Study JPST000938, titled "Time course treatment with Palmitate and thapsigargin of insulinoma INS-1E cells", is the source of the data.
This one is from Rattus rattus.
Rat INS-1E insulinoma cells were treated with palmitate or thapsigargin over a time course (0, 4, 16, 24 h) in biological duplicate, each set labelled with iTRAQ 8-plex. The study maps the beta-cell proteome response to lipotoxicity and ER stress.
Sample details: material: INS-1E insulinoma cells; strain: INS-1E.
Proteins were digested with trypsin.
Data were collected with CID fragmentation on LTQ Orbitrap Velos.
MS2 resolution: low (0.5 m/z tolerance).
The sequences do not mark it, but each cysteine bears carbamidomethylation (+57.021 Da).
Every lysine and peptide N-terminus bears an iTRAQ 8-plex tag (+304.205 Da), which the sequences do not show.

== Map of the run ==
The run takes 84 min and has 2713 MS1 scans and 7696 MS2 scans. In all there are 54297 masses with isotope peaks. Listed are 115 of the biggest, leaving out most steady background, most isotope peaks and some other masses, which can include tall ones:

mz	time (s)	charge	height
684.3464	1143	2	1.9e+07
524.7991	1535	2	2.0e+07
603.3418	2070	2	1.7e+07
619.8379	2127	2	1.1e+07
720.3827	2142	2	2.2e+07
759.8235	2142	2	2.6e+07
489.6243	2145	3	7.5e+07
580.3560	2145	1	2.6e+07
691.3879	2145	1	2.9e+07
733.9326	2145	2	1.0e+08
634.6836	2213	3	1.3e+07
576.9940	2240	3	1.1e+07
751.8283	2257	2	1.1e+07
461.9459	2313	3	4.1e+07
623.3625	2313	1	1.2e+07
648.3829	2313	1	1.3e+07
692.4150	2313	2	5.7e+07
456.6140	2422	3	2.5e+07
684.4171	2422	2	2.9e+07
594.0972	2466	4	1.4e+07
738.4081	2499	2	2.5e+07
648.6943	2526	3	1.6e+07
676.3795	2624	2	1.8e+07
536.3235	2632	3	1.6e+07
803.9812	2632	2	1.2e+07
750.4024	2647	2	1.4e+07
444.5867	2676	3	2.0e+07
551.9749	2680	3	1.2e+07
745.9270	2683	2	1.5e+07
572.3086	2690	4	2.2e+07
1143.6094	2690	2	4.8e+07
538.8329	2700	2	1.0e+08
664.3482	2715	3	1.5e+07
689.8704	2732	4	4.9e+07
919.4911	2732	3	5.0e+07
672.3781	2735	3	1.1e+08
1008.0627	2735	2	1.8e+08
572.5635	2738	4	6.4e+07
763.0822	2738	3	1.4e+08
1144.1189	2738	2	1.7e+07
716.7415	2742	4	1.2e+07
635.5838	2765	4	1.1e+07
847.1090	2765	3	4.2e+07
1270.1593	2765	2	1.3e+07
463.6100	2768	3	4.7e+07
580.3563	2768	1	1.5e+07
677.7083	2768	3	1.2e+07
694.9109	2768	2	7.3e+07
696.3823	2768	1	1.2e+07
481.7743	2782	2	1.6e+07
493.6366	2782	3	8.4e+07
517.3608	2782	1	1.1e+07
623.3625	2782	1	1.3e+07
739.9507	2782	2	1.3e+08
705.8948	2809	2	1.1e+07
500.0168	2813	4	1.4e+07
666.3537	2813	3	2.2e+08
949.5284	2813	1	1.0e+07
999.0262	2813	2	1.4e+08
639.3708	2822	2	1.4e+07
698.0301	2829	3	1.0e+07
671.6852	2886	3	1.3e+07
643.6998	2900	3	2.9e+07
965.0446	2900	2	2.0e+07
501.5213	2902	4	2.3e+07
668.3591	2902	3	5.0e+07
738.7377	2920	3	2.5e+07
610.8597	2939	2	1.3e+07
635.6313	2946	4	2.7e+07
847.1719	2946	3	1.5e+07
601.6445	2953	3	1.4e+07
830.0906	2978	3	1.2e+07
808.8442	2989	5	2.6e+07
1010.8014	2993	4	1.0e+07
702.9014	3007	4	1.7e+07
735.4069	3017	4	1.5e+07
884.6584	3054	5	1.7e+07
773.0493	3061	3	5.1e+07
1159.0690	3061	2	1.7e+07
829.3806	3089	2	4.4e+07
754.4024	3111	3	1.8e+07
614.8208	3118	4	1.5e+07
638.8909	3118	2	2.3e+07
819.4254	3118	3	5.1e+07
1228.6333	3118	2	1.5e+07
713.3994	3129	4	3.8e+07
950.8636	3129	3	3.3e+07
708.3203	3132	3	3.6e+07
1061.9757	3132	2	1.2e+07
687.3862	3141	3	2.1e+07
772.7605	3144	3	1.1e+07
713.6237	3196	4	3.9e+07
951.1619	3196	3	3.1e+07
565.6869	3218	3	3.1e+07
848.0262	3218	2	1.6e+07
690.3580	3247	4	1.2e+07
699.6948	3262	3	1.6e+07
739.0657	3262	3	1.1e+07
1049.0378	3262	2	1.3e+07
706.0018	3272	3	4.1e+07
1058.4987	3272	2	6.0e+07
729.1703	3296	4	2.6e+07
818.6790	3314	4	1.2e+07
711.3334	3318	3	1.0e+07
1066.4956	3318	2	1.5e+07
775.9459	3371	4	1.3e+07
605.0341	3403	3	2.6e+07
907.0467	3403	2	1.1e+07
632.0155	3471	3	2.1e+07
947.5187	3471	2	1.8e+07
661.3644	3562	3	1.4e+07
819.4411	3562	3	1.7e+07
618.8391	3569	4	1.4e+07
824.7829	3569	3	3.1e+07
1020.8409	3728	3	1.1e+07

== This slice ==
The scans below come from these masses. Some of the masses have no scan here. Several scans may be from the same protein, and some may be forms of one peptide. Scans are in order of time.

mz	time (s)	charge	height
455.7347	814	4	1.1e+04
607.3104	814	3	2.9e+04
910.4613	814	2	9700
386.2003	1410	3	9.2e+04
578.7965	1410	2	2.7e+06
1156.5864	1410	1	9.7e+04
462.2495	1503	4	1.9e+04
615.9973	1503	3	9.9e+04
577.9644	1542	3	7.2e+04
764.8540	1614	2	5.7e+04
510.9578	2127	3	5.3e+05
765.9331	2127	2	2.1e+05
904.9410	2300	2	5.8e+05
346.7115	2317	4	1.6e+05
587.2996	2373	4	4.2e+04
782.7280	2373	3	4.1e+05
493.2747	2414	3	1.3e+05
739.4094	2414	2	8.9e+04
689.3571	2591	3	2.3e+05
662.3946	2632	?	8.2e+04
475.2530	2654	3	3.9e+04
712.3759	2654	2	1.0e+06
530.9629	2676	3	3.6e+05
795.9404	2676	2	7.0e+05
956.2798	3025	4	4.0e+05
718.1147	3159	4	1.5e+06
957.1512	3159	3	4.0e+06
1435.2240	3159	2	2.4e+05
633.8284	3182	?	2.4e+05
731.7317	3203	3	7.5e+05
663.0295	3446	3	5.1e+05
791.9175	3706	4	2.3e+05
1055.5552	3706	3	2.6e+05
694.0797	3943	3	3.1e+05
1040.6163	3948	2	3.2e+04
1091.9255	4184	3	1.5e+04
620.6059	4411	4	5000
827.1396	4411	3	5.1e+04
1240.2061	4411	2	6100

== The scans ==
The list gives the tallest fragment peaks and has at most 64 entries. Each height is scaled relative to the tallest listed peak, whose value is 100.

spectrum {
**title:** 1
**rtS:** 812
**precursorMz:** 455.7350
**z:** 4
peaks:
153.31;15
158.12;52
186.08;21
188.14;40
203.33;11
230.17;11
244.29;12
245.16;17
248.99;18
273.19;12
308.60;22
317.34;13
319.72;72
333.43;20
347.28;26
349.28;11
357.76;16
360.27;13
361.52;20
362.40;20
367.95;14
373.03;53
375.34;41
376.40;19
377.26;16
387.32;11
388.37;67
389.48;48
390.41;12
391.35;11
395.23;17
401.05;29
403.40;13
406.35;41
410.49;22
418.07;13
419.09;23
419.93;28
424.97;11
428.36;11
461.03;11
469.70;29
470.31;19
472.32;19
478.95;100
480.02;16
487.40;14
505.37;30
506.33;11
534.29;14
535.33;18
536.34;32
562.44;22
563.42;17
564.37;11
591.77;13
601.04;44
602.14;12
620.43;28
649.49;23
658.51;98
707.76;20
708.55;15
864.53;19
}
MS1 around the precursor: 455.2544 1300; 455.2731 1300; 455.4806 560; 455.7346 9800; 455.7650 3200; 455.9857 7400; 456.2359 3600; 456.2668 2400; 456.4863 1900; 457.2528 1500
Match: TVDEDPDERRQR 0.99
Source protein: Cyclic AMP-dependent transcription factor ATF-7 (Atf7, A0A8I5ZZM2, Rattus norvegicus)
Fragment annotation:
ion	m/z
y7+++	319.72
y5++	373.03
b1	406.35
y7++	478.95
b2-H2O	487.40
b2	505.37
b2 iso1	506.33
y8++	536.34
y9++	601.04
b3	620.43
y10++	658.51
b5	864.53

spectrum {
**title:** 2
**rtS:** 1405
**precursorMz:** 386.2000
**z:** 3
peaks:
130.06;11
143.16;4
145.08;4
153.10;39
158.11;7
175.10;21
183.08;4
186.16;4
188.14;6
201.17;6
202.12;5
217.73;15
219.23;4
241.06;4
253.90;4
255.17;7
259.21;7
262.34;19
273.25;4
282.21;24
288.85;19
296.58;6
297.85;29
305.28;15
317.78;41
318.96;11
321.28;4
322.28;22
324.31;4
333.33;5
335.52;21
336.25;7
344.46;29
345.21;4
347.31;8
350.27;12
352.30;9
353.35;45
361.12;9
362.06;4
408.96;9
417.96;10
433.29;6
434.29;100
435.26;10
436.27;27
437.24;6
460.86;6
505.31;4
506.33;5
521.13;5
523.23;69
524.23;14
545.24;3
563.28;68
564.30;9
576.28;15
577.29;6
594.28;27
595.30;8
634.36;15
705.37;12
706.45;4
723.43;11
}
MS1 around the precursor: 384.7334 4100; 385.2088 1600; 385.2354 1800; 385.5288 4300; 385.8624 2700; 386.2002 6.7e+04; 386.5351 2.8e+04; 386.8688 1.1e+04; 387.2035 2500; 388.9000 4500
Match: EEASNFR 0.99
Source protein: Proteasome subunit alpha type-3 (Psma3, P18422, Rattus norvegicus)
Fragment annotation:
ion	m/z
y1-NH3	158.11
y1	175.10
y4++	262.34
y5-H2O++	288.85
y5++	297.85
b3++	317.78
y2	322.28
b4-H2O++	352.30
y6-H2O++	353.35
b4++	361.12
b1	434.29
b1 iso1	435.26
y3	436.27
y3 iso1	437.24
y4-H2O	505.31
y4	523.23
y4 iso1	524.23
b2	563.28
b2 iso1	564.30
y5-H2O	576.28
y5	594.28
y5 iso1	595.30
b3	634.36
y6-H2O	705.37
y6-H2O iso1	706.45
y6	723.43

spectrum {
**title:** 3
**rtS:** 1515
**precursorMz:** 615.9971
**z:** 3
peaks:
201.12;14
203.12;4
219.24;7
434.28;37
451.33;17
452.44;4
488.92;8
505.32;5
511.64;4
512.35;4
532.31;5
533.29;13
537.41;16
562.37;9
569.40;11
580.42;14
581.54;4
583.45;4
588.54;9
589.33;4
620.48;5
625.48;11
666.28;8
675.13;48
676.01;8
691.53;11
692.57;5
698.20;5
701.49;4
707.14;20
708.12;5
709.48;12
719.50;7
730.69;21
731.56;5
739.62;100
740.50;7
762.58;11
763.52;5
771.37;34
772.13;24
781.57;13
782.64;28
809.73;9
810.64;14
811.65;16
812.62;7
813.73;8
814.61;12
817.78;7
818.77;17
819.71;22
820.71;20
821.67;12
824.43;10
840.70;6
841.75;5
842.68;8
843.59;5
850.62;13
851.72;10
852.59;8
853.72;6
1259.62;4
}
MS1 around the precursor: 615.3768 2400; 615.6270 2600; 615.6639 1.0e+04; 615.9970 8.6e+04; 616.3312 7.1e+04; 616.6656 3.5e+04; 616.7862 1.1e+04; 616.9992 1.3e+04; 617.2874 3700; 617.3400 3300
Match: EVSVM(ox)RDEEK 0.99
Source protein: Kinesin family member 20B (Kif20b, A0A8I6AFD4, Rattus norvegicus)
Fragment annotation:
ion	m/z
b1	434.28
y1	451.33
y1 iso1	452.44
a2	505.32
b2	533.29
y2-H2O	562.37
b7++	569.40
y2	580.42
y2 iso1	581.54
b3	620.48
b4-H2O	701.49
y9++	707.14
y3	709.48
b4	719.50
y4	824.43

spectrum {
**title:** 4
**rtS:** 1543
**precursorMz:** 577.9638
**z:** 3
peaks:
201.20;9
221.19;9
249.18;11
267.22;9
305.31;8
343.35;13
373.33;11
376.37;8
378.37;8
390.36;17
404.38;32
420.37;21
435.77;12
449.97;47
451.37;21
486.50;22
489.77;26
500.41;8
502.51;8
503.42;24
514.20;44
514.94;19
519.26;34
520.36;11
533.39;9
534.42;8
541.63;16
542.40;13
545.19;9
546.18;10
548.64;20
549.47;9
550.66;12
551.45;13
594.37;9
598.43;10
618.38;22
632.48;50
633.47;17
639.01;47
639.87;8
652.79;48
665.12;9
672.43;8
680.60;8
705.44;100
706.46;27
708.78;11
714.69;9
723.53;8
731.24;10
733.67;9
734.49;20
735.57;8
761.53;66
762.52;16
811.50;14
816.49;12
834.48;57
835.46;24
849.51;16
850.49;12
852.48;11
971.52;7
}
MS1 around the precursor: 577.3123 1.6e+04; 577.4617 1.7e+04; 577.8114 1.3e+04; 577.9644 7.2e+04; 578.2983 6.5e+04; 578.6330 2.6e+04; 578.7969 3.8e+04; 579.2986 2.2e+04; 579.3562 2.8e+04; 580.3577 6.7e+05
Match: VVEEHESVEQSR 0.99
Source protein: ubiquitinyl hydrolase 1 (Usp32, A0ABK0LXJ2, Rattus norvegicus)
Fragment annotation:
ion	m/z
a1	376.37
y3	390.36
b1	404.38
b5++	449.97
y8++	486.50
b2	503.42
b6++	514.20
y4	519.26
y4 iso1	520.36
b8-H2O++	598.43
y5	618.38
b3	632.48
b3 iso1	633.47
y11++	665.12
y6	705.44
y6 iso1	706.46
b4	761.53
b4 iso1	762.52
y7	834.48
y7 iso1	835.46
y8	971.52

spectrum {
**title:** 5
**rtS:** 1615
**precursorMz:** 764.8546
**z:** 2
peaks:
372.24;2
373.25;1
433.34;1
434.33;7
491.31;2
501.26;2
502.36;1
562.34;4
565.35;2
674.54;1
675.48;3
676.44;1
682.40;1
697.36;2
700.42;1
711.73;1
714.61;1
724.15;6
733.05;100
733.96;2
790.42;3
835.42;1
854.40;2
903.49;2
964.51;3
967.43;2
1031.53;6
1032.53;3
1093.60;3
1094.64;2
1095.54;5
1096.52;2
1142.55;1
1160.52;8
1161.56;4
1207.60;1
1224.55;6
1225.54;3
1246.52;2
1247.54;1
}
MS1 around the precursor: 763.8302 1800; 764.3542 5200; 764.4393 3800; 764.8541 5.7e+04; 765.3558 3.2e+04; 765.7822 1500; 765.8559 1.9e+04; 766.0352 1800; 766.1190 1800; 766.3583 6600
Match: EGALCEENM(ox)R 0.90
Source protein: Elongation factor 2 (Eef2, P05197, Rattus norvegicus)
Fragment annotation:
ion	m/z
b1	434.33
b3	562.34
y4	565.35
b4	675.48
b4 iso1	676.44
b6	964.51
y7	967.43
b7	1093.60
b7 iso1	1094.64
y9	1095.54
y9 iso1	1096.52
b8	1207.60

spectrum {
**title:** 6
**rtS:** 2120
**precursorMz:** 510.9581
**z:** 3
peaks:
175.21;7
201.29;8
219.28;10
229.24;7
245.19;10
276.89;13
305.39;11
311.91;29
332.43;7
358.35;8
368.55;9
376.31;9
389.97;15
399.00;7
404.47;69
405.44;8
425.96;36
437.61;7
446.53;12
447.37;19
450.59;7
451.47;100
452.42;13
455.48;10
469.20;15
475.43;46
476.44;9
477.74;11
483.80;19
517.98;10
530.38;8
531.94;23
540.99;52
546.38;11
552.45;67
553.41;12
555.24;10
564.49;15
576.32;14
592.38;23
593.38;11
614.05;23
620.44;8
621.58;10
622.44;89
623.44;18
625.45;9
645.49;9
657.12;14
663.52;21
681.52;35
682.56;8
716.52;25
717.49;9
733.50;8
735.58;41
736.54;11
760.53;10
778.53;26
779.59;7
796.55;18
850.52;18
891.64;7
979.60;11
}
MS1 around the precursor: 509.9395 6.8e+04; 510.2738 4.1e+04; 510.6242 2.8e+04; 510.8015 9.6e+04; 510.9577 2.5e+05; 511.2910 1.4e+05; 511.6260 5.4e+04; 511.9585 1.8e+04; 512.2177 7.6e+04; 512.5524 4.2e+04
Match: VAM(ox)IDETK 0.99
Source protein: MICOS complex subunit Mic60 (Immt, Q3KR86, Rattus norvegicus)
Fragment annotation:
ion	m/z
y2++	276.89
b4++	368.55
a1	376.31
y4-H2O++	389.97
y4++	399.00
b1	404.47
b1 iso1	405.44
b5++	425.96
y5-H2O++	446.53
y1	451.47
y1 iso1	452.42
y5++	455.48
b2	475.43
b2 iso1	476.44
b7-H2O++	531.94
b7++	540.99
y2	552.45
y2 iso1	553.41
y7++	564.49
b3	622.44
b3 iso1	623.44
y3-H2O	663.52
y3	681.52
y3 iso1	682.56
b4	735.58
b4 iso1	736.54
y4-H2O	778.53
y4-H2O iso1	779.59
y4	796.55
b5	850.52
y5-H2O	891.64
b6	979.60

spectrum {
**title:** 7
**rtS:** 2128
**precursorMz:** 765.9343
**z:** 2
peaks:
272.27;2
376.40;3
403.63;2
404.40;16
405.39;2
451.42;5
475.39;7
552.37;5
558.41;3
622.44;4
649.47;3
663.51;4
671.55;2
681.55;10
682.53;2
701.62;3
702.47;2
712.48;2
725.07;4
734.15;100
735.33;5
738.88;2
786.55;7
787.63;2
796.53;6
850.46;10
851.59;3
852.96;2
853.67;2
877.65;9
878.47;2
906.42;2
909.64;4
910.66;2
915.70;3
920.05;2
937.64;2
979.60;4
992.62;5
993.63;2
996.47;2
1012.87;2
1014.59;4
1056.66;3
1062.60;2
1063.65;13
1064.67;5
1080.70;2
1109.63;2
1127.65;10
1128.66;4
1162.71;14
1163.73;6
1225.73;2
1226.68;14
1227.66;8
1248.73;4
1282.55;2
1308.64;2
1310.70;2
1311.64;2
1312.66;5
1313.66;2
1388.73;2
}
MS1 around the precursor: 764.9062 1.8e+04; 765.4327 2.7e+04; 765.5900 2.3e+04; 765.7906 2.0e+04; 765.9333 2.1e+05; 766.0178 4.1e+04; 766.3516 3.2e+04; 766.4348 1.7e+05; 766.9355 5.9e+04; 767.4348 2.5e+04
The same neutral mass as scan 6, in a different charge state and at about the same time. The peaks in common include that scan's b2, b3, b5, b6, y1, y2, y3 and y4.
Match: VAM(ox)IDETK 0.99
Source protein: MICOS complex subunit Mic60 (Immt, Q3KR86, Rattus norvegicus)
Fragment annotation:
ion	m/z
a1	376.40
b1	404.40
b1 iso1	405.39
y1	451.42
b2	475.39
y2	552.37
b3	622.44
y3-H2O	663.51
y3	681.55
y3 iso1	682.53
y4	796.53
b5	850.46
b5 iso1	851.59
y5	909.64
y5 iso1	910.66
b6	979.60
y6	1056.66
b7-H2O	1062.60
b7-NH3	1063.65
b7-NH3 iso1	1064.67
b7	1080.70
y7-H2O	1109.63
y7	1127.65
y7 iso1	1128.66

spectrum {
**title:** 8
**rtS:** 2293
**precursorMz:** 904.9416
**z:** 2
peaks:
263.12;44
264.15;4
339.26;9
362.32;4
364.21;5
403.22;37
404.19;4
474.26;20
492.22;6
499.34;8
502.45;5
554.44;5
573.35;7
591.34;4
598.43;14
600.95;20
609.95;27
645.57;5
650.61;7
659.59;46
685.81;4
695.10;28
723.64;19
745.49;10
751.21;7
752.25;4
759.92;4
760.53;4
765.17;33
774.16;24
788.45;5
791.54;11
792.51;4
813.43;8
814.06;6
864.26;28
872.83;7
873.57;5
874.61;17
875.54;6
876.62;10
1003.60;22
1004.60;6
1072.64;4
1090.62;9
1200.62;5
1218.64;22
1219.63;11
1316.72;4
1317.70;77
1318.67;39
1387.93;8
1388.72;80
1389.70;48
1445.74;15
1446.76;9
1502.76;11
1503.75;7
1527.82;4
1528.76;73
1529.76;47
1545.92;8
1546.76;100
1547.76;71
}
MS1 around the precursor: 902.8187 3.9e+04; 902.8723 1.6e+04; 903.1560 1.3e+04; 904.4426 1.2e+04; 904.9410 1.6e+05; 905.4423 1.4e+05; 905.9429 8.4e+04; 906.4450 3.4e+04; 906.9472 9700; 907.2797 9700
Match: GHVFEESQVAGTPM(ox) 0.65 / GHVFEESQVAGTP(ox)M 0.35
Source protein: Elongation factor 2 (Eef2, P05197, Rattus norvegicus)
Fragment annotation (best match):
ion	m/z
y2	263.12
b1	362.32
y3	364.21
y4-H2O	403.22
y5-H2O	474.26
y5	492.22
b2	499.34
y6-H2O	573.35
y6	591.34
b3	598.43
b8-H2O++	600.95
b8++	609.95
b9++	659.59
b10++	695.10
b11++	723.64
b4	745.49
b12++	774.16
y8-H2O	788.45
b13-H2O++	813.43
b5	874.61
b5 iso1	875.54
b6	1003.60
b6 iso1	1004.60
b7-H2O	1072.64
b7	1090.62
b8-H2O	1200.62
b8	1218.64
b8 iso1	1219.63
b9	1317.70
b9 iso1	1318.67
b10	1388.72
b10 iso1	1389.70
b11	1445.74
b11 iso1	1446.76
b12-H2O	1528.76
b12-H2O iso1	1529.76
b12	1546.76
b12 iso1	1547.76

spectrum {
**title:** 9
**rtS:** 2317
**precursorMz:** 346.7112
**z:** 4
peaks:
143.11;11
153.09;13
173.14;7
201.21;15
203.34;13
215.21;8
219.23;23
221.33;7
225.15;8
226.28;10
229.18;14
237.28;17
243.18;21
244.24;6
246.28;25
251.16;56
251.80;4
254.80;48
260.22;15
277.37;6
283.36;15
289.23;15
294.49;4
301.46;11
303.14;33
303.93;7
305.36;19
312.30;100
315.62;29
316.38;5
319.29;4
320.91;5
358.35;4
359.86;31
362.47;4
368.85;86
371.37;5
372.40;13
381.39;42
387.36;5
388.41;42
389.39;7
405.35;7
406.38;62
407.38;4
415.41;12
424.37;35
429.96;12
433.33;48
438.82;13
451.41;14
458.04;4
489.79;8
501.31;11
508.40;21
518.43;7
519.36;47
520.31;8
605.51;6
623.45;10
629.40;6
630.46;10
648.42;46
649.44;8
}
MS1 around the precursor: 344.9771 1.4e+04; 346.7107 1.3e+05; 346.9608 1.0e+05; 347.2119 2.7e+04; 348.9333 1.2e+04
Match: TIELDGK 0.80 / TLEIDGK 0.20
Source protein: Ras-related protein Rab-1A (Rab1A, Q6NYB7, Rattus norvegicus) (or a close relative)
Fragment annotation (best match):
ion	m/z
y1++	226.28
y2++	254.80
y3++	312.30
y4++	368.85
b4-H2O++	372.40
b4++	381.39
b1	406.38
b1 iso1	407.38
b5-H2O++	429.96
y5++ or y1-H2O	433.33
b5++	438.82
y1	451.41
y6++	489.79
y2	508.40
b2	519.36
b2 iso1	520.31
y3	623.45
b3-H2O	630.46
b3	648.42
b3 iso1	649.44

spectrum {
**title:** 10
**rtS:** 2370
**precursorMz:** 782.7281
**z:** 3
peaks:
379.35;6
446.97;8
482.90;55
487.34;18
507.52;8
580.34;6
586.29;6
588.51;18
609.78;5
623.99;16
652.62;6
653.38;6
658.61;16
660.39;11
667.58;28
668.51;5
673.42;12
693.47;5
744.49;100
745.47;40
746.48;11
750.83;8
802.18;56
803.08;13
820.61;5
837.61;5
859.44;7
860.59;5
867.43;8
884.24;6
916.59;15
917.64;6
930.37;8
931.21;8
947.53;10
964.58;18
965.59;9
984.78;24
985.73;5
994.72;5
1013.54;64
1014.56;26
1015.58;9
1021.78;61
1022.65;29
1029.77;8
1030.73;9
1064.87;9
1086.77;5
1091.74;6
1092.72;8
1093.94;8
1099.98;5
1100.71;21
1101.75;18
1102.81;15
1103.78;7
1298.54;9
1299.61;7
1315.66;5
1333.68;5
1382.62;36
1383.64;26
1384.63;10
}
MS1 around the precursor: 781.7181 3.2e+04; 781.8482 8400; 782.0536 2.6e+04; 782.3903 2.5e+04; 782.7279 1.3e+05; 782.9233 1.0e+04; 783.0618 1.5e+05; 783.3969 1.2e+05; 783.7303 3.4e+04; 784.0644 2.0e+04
Match: GW(diox)LRDPNASPGDAGEQAIR 0.85
Source protein: Vinculin (Vcl, P85972, Rattus norvegicus)
Fragment annotation:
ion	m/z
b5++	482.90
y4	487.34
y10++	507.52
b2	580.34
y12++	586.29
b7++	588.51
b8++	623.99
b9-H2O++	658.61
b9++	667.58
y6	673.42
b3	693.47
y7	744.49
y7 iso1	745.47
b12++	802.18
b13++	837.61
y8	859.44
y8 iso1	860.59
y17++	884.24
y9	916.59
y9 iso1	917.64
b15++	930.37
b5-NH3	947.53
b5	964.58
b5 iso1	965.59
b16++	994.72
y10	1013.54
y10 iso1	1014.56
b18++	1086.77
y11	1100.71
y11 iso1	1101.75
b9-H2O	1315.66
b9	1333.68
y14	1382.62
y14 iso1	1383.64

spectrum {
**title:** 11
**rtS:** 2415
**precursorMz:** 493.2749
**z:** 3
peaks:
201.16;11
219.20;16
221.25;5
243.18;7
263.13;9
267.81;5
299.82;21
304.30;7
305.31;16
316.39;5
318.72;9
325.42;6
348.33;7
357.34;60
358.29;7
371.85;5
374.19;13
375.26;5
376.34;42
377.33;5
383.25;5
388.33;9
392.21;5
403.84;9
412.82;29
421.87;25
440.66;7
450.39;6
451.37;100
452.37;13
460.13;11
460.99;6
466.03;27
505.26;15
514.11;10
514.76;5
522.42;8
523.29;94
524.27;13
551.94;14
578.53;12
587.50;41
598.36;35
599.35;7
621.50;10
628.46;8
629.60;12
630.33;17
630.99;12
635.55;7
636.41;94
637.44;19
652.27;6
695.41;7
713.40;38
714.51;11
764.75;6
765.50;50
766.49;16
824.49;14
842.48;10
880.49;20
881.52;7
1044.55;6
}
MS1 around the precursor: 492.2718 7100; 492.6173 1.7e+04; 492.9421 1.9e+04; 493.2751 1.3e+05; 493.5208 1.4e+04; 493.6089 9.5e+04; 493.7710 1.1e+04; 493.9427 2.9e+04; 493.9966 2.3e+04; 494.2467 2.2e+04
Match: AFLEDM(ox)K 0.99
Source protein: THUMP domain containing 1 (AABR07005588.1, A0ABK0LET2, Rattus norvegicus)
Fragment annotation:
ion	m/z
y2++	299.82
b3++	318.72
a1	348.33
y3++	357.34
b1	376.34
b1 iso1	377.33
b4++	383.25
y4-H2O++	412.82
y4++	421.87
b5++	440.66
y1	451.37
y1 iso1	452.37
b6-H2O++ or b2-H2O	505.26
b2	523.29
b2 iso1	524.27
y6++	551.94
y2	598.36
y2 iso1	599.35
b3	636.41
b3 iso1	637.44
y3-H2O	695.41
y3	713.40
y3 iso1	714.51
b4	765.50
b4 iso1	766.49
y4	842.48
b5	880.49
b5 iso1	881.52

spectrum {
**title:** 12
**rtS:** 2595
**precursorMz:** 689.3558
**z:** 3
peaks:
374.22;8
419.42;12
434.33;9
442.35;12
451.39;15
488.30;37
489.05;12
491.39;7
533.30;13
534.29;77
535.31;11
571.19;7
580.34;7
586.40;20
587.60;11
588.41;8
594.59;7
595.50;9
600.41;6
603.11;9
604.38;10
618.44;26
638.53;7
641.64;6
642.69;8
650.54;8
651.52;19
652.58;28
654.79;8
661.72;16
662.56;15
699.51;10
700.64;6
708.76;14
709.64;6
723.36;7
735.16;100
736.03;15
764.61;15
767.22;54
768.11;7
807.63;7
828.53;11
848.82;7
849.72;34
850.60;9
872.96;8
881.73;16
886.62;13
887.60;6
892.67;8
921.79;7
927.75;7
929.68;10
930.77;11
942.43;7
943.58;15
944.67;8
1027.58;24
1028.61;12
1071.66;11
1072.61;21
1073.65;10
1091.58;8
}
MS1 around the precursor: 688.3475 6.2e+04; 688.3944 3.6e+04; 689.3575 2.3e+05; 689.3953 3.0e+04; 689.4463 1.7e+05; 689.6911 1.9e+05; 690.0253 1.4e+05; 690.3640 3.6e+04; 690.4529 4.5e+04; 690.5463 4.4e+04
Match: NDGRIDAQEIM(ox)QSLR 0.95
Source protein: Mitochondrial adenyl nucleotide antiporter SLC25A25 (Slc25a25, Q8K3P6, Rattus norvegicus)
Fragment annotation:
ion	m/z
b4++	374.22
b1	419.42
b6++	488.30
b2	534.29
b2 iso1	535.31
b9++	652.58
b10++	708.76
y13++	767.22
y9	1091.58

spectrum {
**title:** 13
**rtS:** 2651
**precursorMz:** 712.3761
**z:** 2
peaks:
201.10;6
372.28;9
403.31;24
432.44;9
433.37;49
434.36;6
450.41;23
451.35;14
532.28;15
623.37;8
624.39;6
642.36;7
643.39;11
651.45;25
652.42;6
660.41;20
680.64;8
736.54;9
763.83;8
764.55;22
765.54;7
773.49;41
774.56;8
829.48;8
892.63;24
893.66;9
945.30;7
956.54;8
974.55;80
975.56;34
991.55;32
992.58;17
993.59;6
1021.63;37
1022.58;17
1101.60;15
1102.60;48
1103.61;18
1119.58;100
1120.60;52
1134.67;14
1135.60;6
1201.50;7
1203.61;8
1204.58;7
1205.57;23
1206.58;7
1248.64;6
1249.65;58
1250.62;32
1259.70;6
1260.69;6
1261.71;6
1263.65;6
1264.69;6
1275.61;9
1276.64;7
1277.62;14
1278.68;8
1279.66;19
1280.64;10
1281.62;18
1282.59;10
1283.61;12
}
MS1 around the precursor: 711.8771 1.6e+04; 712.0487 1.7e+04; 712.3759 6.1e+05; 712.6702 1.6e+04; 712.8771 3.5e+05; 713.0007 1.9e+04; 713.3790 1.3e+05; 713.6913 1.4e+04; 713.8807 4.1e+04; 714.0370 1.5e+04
Match: QW(diox)LQEIDR 0.90
Source protein: Ras-related protein Rab-1A (Rab1A, Q6NYB7, Rattus norvegicus) (or a close relative)
Fragment annotation:
ion	m/z
y3	403.31
b1	433.37
b1 iso1	434.36
y4	532.28
a2	623.37
y5-H2O	642.36
y5-NH3	643.39
b2	651.45
b2 iso1	652.42
y5	660.41
a3	736.54
b3	764.55
b3 iso1	765.54
y6	773.49
y6 iso1	774.56
b4	892.63
b4 iso1	893.66
y7-NH3	974.55
y7-NH3 iso1	975.56
y7	991.55
y7 iso1	992.58
b5	1021.63
b5 iso1	1022.58
b6	1134.67
b6 iso1	1135.60
b7	1249.65
b7 iso1	1250.62

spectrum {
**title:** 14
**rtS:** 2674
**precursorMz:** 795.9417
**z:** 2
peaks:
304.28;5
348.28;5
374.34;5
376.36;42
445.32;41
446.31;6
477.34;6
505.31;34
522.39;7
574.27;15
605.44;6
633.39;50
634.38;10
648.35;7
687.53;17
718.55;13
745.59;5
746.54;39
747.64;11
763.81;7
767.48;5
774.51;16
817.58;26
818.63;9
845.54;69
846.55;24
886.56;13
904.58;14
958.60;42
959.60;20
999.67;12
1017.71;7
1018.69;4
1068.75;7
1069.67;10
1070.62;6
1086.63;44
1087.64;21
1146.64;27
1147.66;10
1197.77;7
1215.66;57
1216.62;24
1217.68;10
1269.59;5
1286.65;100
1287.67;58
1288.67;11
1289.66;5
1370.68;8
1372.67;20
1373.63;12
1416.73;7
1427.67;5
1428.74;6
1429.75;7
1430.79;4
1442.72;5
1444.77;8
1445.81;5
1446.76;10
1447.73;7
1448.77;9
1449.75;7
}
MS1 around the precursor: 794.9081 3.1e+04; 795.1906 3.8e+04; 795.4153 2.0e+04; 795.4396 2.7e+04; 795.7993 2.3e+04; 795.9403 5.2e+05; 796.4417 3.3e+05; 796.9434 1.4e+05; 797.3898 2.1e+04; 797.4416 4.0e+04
Match: AEQLASLEAAQR 0.99
Source protein: Tight junction protein 3 (Tjp3, D3Z8G7, Rattus norvegicus)
Fragment annotation:
ion	m/z
a1	348.28
y3	374.34
b1	376.36
y4	445.32
y4 iso1	446.31
a2	477.34
b2	505.31
y5	574.27
a3	605.44
b3	633.39
b3 iso1	634.38
y6	687.53
a4	718.55
b4	746.54
b4 iso1	747.64
y7	774.51
b5	817.58
b5 iso1	818.63
y8	845.54
y8 iso1	846.55
b6-H2O	886.56
b6	904.58
y9	958.60
y9 iso1	959.60
b7-H2O	999.67
b7	1017.71
b7 iso1	1018.69
y10-H2O	1068.75
y10-NH3	1069.67
y10-NH3 iso1	1070.62
y10	1086.63
y10 iso1	1087.64
b8	1146.64
b8 iso1	1147.66
y11-H2O	1197.77
y11	1215.66
y11 iso1	1216.62
b11	1416.73

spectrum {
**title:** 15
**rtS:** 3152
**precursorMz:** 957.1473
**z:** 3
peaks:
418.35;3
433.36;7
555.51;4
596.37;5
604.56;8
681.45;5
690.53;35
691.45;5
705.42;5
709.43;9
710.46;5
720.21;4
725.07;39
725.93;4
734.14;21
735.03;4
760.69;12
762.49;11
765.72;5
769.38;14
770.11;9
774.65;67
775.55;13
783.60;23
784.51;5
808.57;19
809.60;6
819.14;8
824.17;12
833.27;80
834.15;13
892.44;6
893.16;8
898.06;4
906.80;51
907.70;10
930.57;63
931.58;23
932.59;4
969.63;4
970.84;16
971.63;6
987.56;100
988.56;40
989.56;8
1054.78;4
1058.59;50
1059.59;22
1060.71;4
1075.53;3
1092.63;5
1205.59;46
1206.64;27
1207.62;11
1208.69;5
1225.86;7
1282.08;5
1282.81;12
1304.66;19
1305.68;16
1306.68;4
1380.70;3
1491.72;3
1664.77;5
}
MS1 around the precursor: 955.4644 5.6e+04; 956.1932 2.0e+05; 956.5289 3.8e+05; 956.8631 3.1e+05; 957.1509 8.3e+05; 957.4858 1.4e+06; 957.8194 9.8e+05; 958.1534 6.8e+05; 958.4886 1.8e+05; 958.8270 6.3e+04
Match: QYLVFHDGDSVVFAGPAGNSVETR 0.99
Source protein: Acylamino-acid-releasing enzyme (Apeh, P13676, Rattus norvegicus)
Fragment annotation:
ion	m/z
b1	433.36
b2	596.37
b7++	604.56
a3	681.45
b9++	690.53
y6	705.42
b3	709.43
b3 iso1	710.46
b10++	734.14
y7	762.49
b11++	783.60
b4	808.57
b4 iso1	809.60
b12-H2O++	824.17
b12++	833.27
b13++	906.80
y9	930.57
y9 iso1	931.58
y10-H2O	969.63
b15++	970.84
y10	987.56
y10 iso1	988.56
b17++	1054.78
y11	1058.59
y11 iso1	1059.59
b6	1092.63
y12	1205.59
y12 iso1	1206.64
y13	1304.66
y13 iso1	1305.68
b12	1664.77

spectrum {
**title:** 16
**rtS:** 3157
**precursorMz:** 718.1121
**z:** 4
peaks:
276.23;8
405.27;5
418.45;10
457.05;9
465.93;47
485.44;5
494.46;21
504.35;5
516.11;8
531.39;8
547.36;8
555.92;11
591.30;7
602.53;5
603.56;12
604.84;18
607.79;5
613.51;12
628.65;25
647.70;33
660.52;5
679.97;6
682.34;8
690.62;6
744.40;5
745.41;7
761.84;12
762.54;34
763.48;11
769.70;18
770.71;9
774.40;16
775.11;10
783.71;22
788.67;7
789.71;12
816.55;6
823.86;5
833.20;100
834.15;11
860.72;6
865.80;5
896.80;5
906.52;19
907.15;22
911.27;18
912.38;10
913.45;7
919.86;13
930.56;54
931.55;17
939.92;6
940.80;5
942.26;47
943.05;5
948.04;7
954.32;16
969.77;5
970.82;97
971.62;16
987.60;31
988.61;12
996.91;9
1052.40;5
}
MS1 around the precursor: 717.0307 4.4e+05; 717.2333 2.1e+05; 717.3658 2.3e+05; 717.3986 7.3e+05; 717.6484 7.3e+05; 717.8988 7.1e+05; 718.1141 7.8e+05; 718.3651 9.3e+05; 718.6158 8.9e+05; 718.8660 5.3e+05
Same neutral mass as scan 15, in a different charge state and at about the same time. Recurring here: scan 15's b9++, b11++, b12++, b13++, b15++, y7, y9 and y10.
Match: QYLVFHDGDSVVFAGPAGNSVETR 0.99
Source protein: Acylamino-acid-releasing enzyme (Apeh, P13676, Rattus norvegicus)
Fragment annotation:
ion	m/z
y2	276.23
y9++	465.93
y10++	494.46
y4	504.35
y5	591.30
y12++	603.56
b9++	690.62
y7-H2O	744.40
y7-NH3	745.41
y7	762.54
y7 iso1	763.48
b11++	783.71
y8-NH3	816.55
b12++	833.20
b13++	906.52
y9	930.56
y9 iso1	931.55
b14++	942.26
b15++	970.82
y10	987.60
y10 iso1	988.61

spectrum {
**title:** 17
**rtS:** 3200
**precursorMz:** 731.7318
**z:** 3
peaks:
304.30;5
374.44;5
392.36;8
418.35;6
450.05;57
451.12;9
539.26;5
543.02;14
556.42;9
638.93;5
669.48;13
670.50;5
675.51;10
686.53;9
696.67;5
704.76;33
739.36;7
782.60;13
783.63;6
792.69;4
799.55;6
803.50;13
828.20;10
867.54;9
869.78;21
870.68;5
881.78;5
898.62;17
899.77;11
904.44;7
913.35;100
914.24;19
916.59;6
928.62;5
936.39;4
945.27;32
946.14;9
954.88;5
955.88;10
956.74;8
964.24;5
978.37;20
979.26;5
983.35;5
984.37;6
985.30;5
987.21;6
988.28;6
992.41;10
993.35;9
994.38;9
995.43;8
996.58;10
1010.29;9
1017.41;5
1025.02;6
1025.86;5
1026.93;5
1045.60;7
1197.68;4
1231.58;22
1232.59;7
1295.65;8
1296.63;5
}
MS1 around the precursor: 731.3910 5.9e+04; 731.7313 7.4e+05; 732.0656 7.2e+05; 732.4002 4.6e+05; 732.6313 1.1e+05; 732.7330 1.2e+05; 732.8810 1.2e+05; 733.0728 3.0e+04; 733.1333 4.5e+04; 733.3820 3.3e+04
Match: SM(ox)AEQIEADVILLRER 0.99
Source protein: GTP-binding protein 1 (Gtpbp1, D2XV59, Rattus norvegicus)
Fragment annotation:
ion	m/z
y2	304.30
b1	392.36
y7++	450.05
b2	539.26
y9++	543.02
y4-NH3	556.42
y5-NH3	669.48
y5-NH3 iso1	670.50
y5	686.53
b4	739.36
y6-NH3	782.60
y6-NH3 iso1	783.63
y13++	792.69
y6	799.55
y14++	828.20
b5 or b13++	867.54
y7	898.62
y7 iso1	899.77
b14++	945.27
y8-NH3	996.58
b15++	1010.29
b9	1295.65
b9 iso1	1296.63

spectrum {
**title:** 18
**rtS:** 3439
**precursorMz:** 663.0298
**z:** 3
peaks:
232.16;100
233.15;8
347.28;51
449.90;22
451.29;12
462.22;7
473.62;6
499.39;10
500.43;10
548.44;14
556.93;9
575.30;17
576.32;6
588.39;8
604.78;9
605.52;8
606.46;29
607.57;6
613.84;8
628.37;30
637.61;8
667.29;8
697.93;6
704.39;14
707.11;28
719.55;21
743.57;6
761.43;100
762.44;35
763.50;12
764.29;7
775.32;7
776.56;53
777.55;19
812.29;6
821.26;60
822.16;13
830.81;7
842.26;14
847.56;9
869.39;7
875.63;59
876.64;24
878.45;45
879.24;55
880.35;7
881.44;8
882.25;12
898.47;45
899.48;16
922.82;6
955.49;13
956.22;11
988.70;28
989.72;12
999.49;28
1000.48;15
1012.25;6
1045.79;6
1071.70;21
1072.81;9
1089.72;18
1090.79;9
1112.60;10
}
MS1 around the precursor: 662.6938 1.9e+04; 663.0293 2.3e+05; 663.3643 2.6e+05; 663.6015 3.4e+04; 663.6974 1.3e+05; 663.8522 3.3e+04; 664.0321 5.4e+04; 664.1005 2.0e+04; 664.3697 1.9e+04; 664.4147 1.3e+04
Match: STLLGVLTHGELDN(deam)GR 0.99
Source protein: GTP-binding protein 1 (Gtpbp1, D2XV59, Rattus norvegicus)
Fragment annotation:
ion	m/z
y2	232.16
y3	347.28
y8++	449.90
y4	462.22
y10++	556.93
y5	575.30
y5 iso1	576.32
b3-H2O	588.39
b3 or y11++	606.46
b9++	613.84
b11-H2O++	697.93
y6	704.39
b11++	707.11
b4	719.55
y7	761.43
y7 iso1	762.44
b5	776.56
b5 iso1	777.55
b13++	821.26
b6	875.63
b6 iso1	876.64
b14++	878.45
y8-NH3	881.44
y8	898.47
y8 iso1	899.48
b7	988.70
b7 iso1	989.72
y9	999.49
y9 iso1	1000.48
b8-H2O	1071.70
b8-H2O iso1	1072.81
b8	1089.72
b8 iso1	1090.79
y10	1112.60

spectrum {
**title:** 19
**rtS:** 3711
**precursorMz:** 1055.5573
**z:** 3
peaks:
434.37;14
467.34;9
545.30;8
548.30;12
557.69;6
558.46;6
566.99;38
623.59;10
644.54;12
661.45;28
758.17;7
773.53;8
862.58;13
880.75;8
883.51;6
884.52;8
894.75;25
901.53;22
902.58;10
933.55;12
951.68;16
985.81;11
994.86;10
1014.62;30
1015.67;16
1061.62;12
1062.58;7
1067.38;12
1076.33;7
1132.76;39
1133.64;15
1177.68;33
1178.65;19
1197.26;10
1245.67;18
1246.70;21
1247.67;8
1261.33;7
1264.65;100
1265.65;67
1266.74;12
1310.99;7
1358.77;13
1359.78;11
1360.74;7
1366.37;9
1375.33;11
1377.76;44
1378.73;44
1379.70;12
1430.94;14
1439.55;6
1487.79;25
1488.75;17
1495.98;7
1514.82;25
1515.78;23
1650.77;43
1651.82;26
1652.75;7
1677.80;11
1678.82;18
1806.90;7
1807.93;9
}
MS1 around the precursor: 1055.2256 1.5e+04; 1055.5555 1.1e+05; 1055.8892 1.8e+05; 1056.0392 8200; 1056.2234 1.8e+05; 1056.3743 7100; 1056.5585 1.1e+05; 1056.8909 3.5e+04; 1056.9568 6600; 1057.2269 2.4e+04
Match: ENISNAQALLEYHLSYLQEVEQLR 0.99
Source protein: FMR1 autosomal homolog 2 (Fxr2, A0A8J8YNR6, Rattus norvegicus)
Fragment annotation:
ion	m/z
b1	434.37
b6++	467.34
y4	545.30
b2	548.30
b8++	566.99
b9++	623.59
y5	644.54
b3	661.45
y12++	758.17
y6	773.53
b5	862.58
y7-H2O	883.51
y7-NH3	884.52
b13++	894.75
y7	901.53
y7 iso1	902.58
b6	933.55
b15++	994.86
y8	1014.62
y8 iso1	1015.67
b7	1061.62
b7 iso1	1062.58
b16++	1076.33
b17++	1132.76
y9	1177.68
y9 iso1	1178.65
b9	1245.67
y10-H2O	1246.70
b19++	1261.33
y10	1264.65
y10 iso1	1265.65
b20++	1310.99
b10	1358.77
y23++ or b21-H2O++	1366.37
b21++	1375.33
y11	1377.76
y11 iso1	1378.73
b22++	1439.55
b11	1487.79
b11 iso1	1488.75
b23++	1495.98
y12	1514.82
y12 iso1	1515.78
b12	1650.77
b12 iso1	1651.82
y13	1677.80
y14	1806.90
y14 iso1	1807.93

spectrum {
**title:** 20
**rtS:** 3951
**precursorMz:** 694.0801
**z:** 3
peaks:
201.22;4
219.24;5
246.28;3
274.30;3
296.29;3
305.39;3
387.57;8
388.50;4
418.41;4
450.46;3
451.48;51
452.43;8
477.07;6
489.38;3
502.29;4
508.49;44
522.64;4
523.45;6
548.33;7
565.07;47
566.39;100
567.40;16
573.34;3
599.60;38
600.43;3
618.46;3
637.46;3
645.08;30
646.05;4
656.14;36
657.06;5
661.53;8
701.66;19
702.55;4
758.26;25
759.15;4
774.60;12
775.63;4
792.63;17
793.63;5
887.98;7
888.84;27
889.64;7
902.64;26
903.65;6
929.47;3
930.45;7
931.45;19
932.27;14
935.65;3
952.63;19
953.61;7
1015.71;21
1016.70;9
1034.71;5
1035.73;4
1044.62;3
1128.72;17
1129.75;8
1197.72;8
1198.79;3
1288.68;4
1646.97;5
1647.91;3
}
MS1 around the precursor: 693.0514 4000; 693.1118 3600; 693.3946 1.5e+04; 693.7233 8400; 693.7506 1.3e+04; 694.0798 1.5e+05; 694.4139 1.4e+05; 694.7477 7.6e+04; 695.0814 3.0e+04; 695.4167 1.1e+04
Match: LAEGVQLLCLIDK 0.99
Source protein: WD repeat domain 11 (Wdr11, A0A8I6ACB1, Rattus norvegicus)
Fragment annotation:
ion	m/z
b1	418.41
y1	451.48
y1 iso1	452.43
y5++	477.07
b2	489.38
b7++	508.49
b8++	565.07
y2	566.39
y2 iso1	567.40
b3	618.46
b9++	645.08
y3-H2O	661.53
b10++	701.66
b11++	758.26
b5	774.60
y4	792.63
y4 iso1	793.63
b6	902.64
b6 iso1	903.65
y5-NH3	935.65
y5	952.63
y5 iso1	953.61
b7	1015.71
b7 iso1	1016.70
b8	1128.72
b8 iso1	1129.75
b9	1288.68

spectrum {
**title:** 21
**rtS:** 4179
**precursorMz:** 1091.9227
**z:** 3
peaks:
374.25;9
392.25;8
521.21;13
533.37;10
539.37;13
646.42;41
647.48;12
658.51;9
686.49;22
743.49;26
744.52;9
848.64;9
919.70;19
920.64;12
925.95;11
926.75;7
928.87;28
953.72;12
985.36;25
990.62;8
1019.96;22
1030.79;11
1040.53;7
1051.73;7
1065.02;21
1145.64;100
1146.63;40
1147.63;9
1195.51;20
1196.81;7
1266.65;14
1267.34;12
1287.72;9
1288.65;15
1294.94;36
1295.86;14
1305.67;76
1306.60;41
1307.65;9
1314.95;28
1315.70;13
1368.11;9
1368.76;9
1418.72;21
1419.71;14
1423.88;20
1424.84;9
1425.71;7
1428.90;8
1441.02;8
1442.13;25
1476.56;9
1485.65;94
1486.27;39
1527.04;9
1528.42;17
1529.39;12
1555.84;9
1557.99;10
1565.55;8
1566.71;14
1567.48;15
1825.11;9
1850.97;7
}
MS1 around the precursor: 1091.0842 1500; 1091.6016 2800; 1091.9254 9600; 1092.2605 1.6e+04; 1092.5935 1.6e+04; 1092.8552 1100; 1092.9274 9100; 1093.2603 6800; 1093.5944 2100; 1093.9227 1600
Match: SFFGPLELVEKLCPEASDIATSVR 0.99
Source protein: RUN and FYVE domain-containing protein 1 (Rufy1, F1LR42, Rattus norvegicus)
Fragment annotation:
ion	m/z
b1	392.25
y5	533.37
b2	539.37
y6	646.42
y6 iso1	647.48
a3	658.51
b3	686.49
b4	743.49
b4 iso1	744.52
y8	848.64
y9 or b11-H2O++	919.70
y14++	925.95
b11++	928.87
b6	953.72
b12++	985.36
y15++	990.62
y16++	1040.53
b13++	1065.02
y11	1145.64
y11 iso1	1146.63
y20++	1266.65
y12-NH3	1288.65
y21++	1294.94
y12	1305.67
y12 iso1	1306.60
b18++	1314.95
y22++	1368.11
y13	1418.72
y13 iso1	1419.71
b10	1423.88
b10 iso1	1424.84
y23++	1442.13
y14	1850.97

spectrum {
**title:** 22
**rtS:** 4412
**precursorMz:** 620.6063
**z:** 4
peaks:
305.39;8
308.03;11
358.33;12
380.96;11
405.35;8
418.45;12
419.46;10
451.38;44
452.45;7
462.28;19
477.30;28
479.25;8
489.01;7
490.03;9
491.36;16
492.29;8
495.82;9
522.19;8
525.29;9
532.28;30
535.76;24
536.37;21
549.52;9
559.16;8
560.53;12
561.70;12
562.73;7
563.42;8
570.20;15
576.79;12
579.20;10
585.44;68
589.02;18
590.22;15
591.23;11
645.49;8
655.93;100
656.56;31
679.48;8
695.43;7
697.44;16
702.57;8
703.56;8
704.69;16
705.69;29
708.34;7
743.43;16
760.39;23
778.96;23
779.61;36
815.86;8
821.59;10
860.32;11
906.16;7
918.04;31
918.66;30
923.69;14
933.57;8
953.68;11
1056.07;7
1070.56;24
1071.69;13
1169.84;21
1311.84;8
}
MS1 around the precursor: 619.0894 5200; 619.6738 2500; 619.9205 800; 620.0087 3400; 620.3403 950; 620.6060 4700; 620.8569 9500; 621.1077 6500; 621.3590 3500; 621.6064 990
Match: NLIDYFVPFLPLEYK 0.99
Source protein: Torsin-1A (Tor1a, Q68G38, Rattus norvegicus)
Fragment annotation:
ion	m/z
y1	451.38
y1 iso1	452.45
y5++	477.30
b2	532.28
b7++	585.44
b3	645.49
y8++	655.93
y9++	705.69
y3	743.43
b4	760.39
y10++	778.96
y11++ or b12-H2O++	860.32
y12++	918.04
b5	923.69
b13++	933.57
y5	953.68
b6	1070.56
b6 iso1	1071.69
b7	1169.84

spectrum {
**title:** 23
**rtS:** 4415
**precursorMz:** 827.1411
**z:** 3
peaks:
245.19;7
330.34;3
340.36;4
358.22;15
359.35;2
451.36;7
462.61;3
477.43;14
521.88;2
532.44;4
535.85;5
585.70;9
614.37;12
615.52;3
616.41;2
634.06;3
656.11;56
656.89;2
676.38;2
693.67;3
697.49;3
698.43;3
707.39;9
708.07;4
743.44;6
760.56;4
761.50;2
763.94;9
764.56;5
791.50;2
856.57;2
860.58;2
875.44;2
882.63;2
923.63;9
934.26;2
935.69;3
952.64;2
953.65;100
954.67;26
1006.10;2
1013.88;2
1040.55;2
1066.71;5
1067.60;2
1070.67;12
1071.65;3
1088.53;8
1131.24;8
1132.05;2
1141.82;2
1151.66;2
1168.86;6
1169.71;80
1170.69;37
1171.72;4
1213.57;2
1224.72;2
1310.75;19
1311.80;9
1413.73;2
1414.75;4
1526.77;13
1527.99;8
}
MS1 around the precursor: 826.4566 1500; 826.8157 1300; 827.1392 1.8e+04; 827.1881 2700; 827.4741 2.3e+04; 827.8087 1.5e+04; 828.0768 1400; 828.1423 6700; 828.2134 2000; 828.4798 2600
Same neutral mass as scan 22, in a different charge state and at about the same time. Shared peaks include scan 22's b5, b6, b7, b7++, y1, y5, y5++ and y8++.
Match: NLIDYFVPFLPLEYK 0.99
Source protein: Torsin-1A (Tor1a, Q68G38, Rattus norvegicus)
Fragment annotation:
ion	m/z
y1	451.36
y5++	477.43
b2	532.44
b7++	585.70
y2	614.37
y2 iso1	615.52
b8++	634.06
y8++	656.11
b9-H2O++	698.43
b9++	707.39
b4	760.56
b4 iso1	761.50
b10++	763.94
y4	856.57
b5	923.63
y5-H2O	935.69
y5	953.65
y5 iso1	954.67
y6	1066.71
y6 iso1	1067.60
b6	1070.67
b6 iso1	1071.65
b7-H2O	1151.66
b7	1169.71
b7 iso1	1170.69
y8	1310.75
y8 iso1	1311.80
b9	1413.73
b10	1526.77

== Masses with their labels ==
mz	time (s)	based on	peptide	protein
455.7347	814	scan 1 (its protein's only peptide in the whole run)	TVDEDPDERRQR	Atf7 (rests on one peptide)
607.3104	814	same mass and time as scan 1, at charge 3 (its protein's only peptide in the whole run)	TVDEDPDERRQR	Atf7 (rests on one peptide)
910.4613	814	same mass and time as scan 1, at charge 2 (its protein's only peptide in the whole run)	TVDEDPDERRQR	Atf7 (rests on one peptide)
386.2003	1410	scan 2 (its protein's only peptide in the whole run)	EEASNFR	Psma3 (rests on one peptide)
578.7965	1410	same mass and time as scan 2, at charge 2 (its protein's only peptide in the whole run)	EEASNFR	Psma3 (rests on one peptide)
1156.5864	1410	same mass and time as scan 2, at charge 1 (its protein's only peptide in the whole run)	EEASNFR	Psma3 (rests on one peptide)
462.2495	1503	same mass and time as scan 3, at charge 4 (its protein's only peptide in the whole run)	EVSVM(ox)RDEEK	Kif20b (rests on one peptide)
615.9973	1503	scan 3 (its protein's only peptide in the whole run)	EVSVM(ox)RDEEK	Kif20b (rests on one peptide)
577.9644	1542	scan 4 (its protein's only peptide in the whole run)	VVEEHESVEQSR	Usp32 (rests on one peptide)
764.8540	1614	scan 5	EGALCEENM(ox)R	Eef2
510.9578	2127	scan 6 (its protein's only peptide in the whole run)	VAM(ox)IDETK	Immt (rests on one peptide)
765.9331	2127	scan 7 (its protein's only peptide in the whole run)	VAM(ox)IDETK	Immt (rests on one peptide)
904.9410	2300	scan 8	GHVFEESQVAGTPM(ox) (site uncertain)	Eef2
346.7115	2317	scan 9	TIELDGK (I or L uncertain)	Rab1A (or a close relative)
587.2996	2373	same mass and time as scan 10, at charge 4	GW(diox)LRDPNASPGDAGEQAIR	Vcl
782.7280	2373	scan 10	GW(diox)LRDPNASPGDAGEQAIR	Vcl
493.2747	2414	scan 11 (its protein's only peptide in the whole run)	AFLEDM(ox)K	THUMP domain containing 1 (A0ABK0LET2) (rests on one peptide)
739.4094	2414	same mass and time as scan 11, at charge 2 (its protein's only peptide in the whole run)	AFLEDM(ox)K	THUMP domain containing 1 (A0ABK0LET2) (rests on one peptide)
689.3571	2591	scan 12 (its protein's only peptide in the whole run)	NDGRIDAQEIM(ox)QSLR	Slc25a25 (rests on one peptide)
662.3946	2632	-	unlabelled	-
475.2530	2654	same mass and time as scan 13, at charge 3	QW(diox)LQEIDR	Rab1A (or a close relative)
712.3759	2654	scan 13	QW(diox)LQEIDR	Rab1A (or a close relative)
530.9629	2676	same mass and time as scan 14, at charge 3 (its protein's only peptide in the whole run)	AEQLASLEAAQR	Tjp3 (rests on one peptide)
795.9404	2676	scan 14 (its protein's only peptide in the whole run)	AEQLASLEAAQR	Tjp3 (rests on one peptide)
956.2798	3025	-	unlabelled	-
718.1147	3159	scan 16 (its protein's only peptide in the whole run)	QYLVFHDGDSVVFAGPAGNSVETR	Apeh (rests on one peptide)
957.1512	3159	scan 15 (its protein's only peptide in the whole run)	QYLVFHDGDSVVFAGPAGNSVETR	Apeh (rests on one peptide)
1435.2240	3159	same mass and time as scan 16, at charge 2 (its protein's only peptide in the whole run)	QYLVFHDGDSVVFAGPAGNSVETR	Apeh (rests on one peptide)
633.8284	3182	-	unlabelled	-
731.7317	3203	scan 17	SM(ox)AEQIEADVILLRER	Gtpbp1
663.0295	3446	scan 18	STLLGVLTHGELDN(deam)GR	Gtpbp1
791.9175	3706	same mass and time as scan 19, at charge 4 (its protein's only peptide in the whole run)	ENISNAQALLEYHLSYLQEVEQLR	Fxr2 (rests on one peptide)
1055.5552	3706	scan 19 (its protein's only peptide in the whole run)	ENISNAQALLEYHLSYLQEVEQLR	Fxr2 (rests on one peptide)
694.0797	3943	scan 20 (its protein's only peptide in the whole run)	LAEGVQLLCLIDK	Wdr11 (rests on one peptide)
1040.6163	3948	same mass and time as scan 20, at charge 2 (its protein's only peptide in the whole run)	LAEGVQLLCLIDK	Wdr11 (rests on one peptide)
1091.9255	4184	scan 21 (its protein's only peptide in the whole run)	SFFGPLELVEKLCPEASDIATSVR	Rufy1 (rests on one peptide)
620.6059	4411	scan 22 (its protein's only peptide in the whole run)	NLIDYFVPFLPLEYK	Tor1a (rests on one peptide)
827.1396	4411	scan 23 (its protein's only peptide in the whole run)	NLIDYFVPFLPLEYK	Tor1a (rests on one peptide)
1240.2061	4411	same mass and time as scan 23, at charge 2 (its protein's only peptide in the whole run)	NLIDYFVPFLPLEYK	Tor1a (rests on one peptide)

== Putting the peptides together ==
- Scans 5 and 8: 2 peptides of Elongation factor 2 (Eef2, P05197, Rattus norvegicus). These scans cover residues 689-698 and 768-781 of its 858 residues.
- Scans 9 and 13: 2 peptides of Ras-related protein Rab-1A (Rab1A, Q6NYB7, Rattus norvegicus). These scans cover residues 52-58 and 104-111 of its 205 residues. Each could also come from a close relative.
- Scans 17 and 18: 2 peptides of GTP-binding protein 1 (Gtpbp1, D2XV59, Rattus norvegicus). These scans cover residues 122-137 and 174-189 of its 669 residues.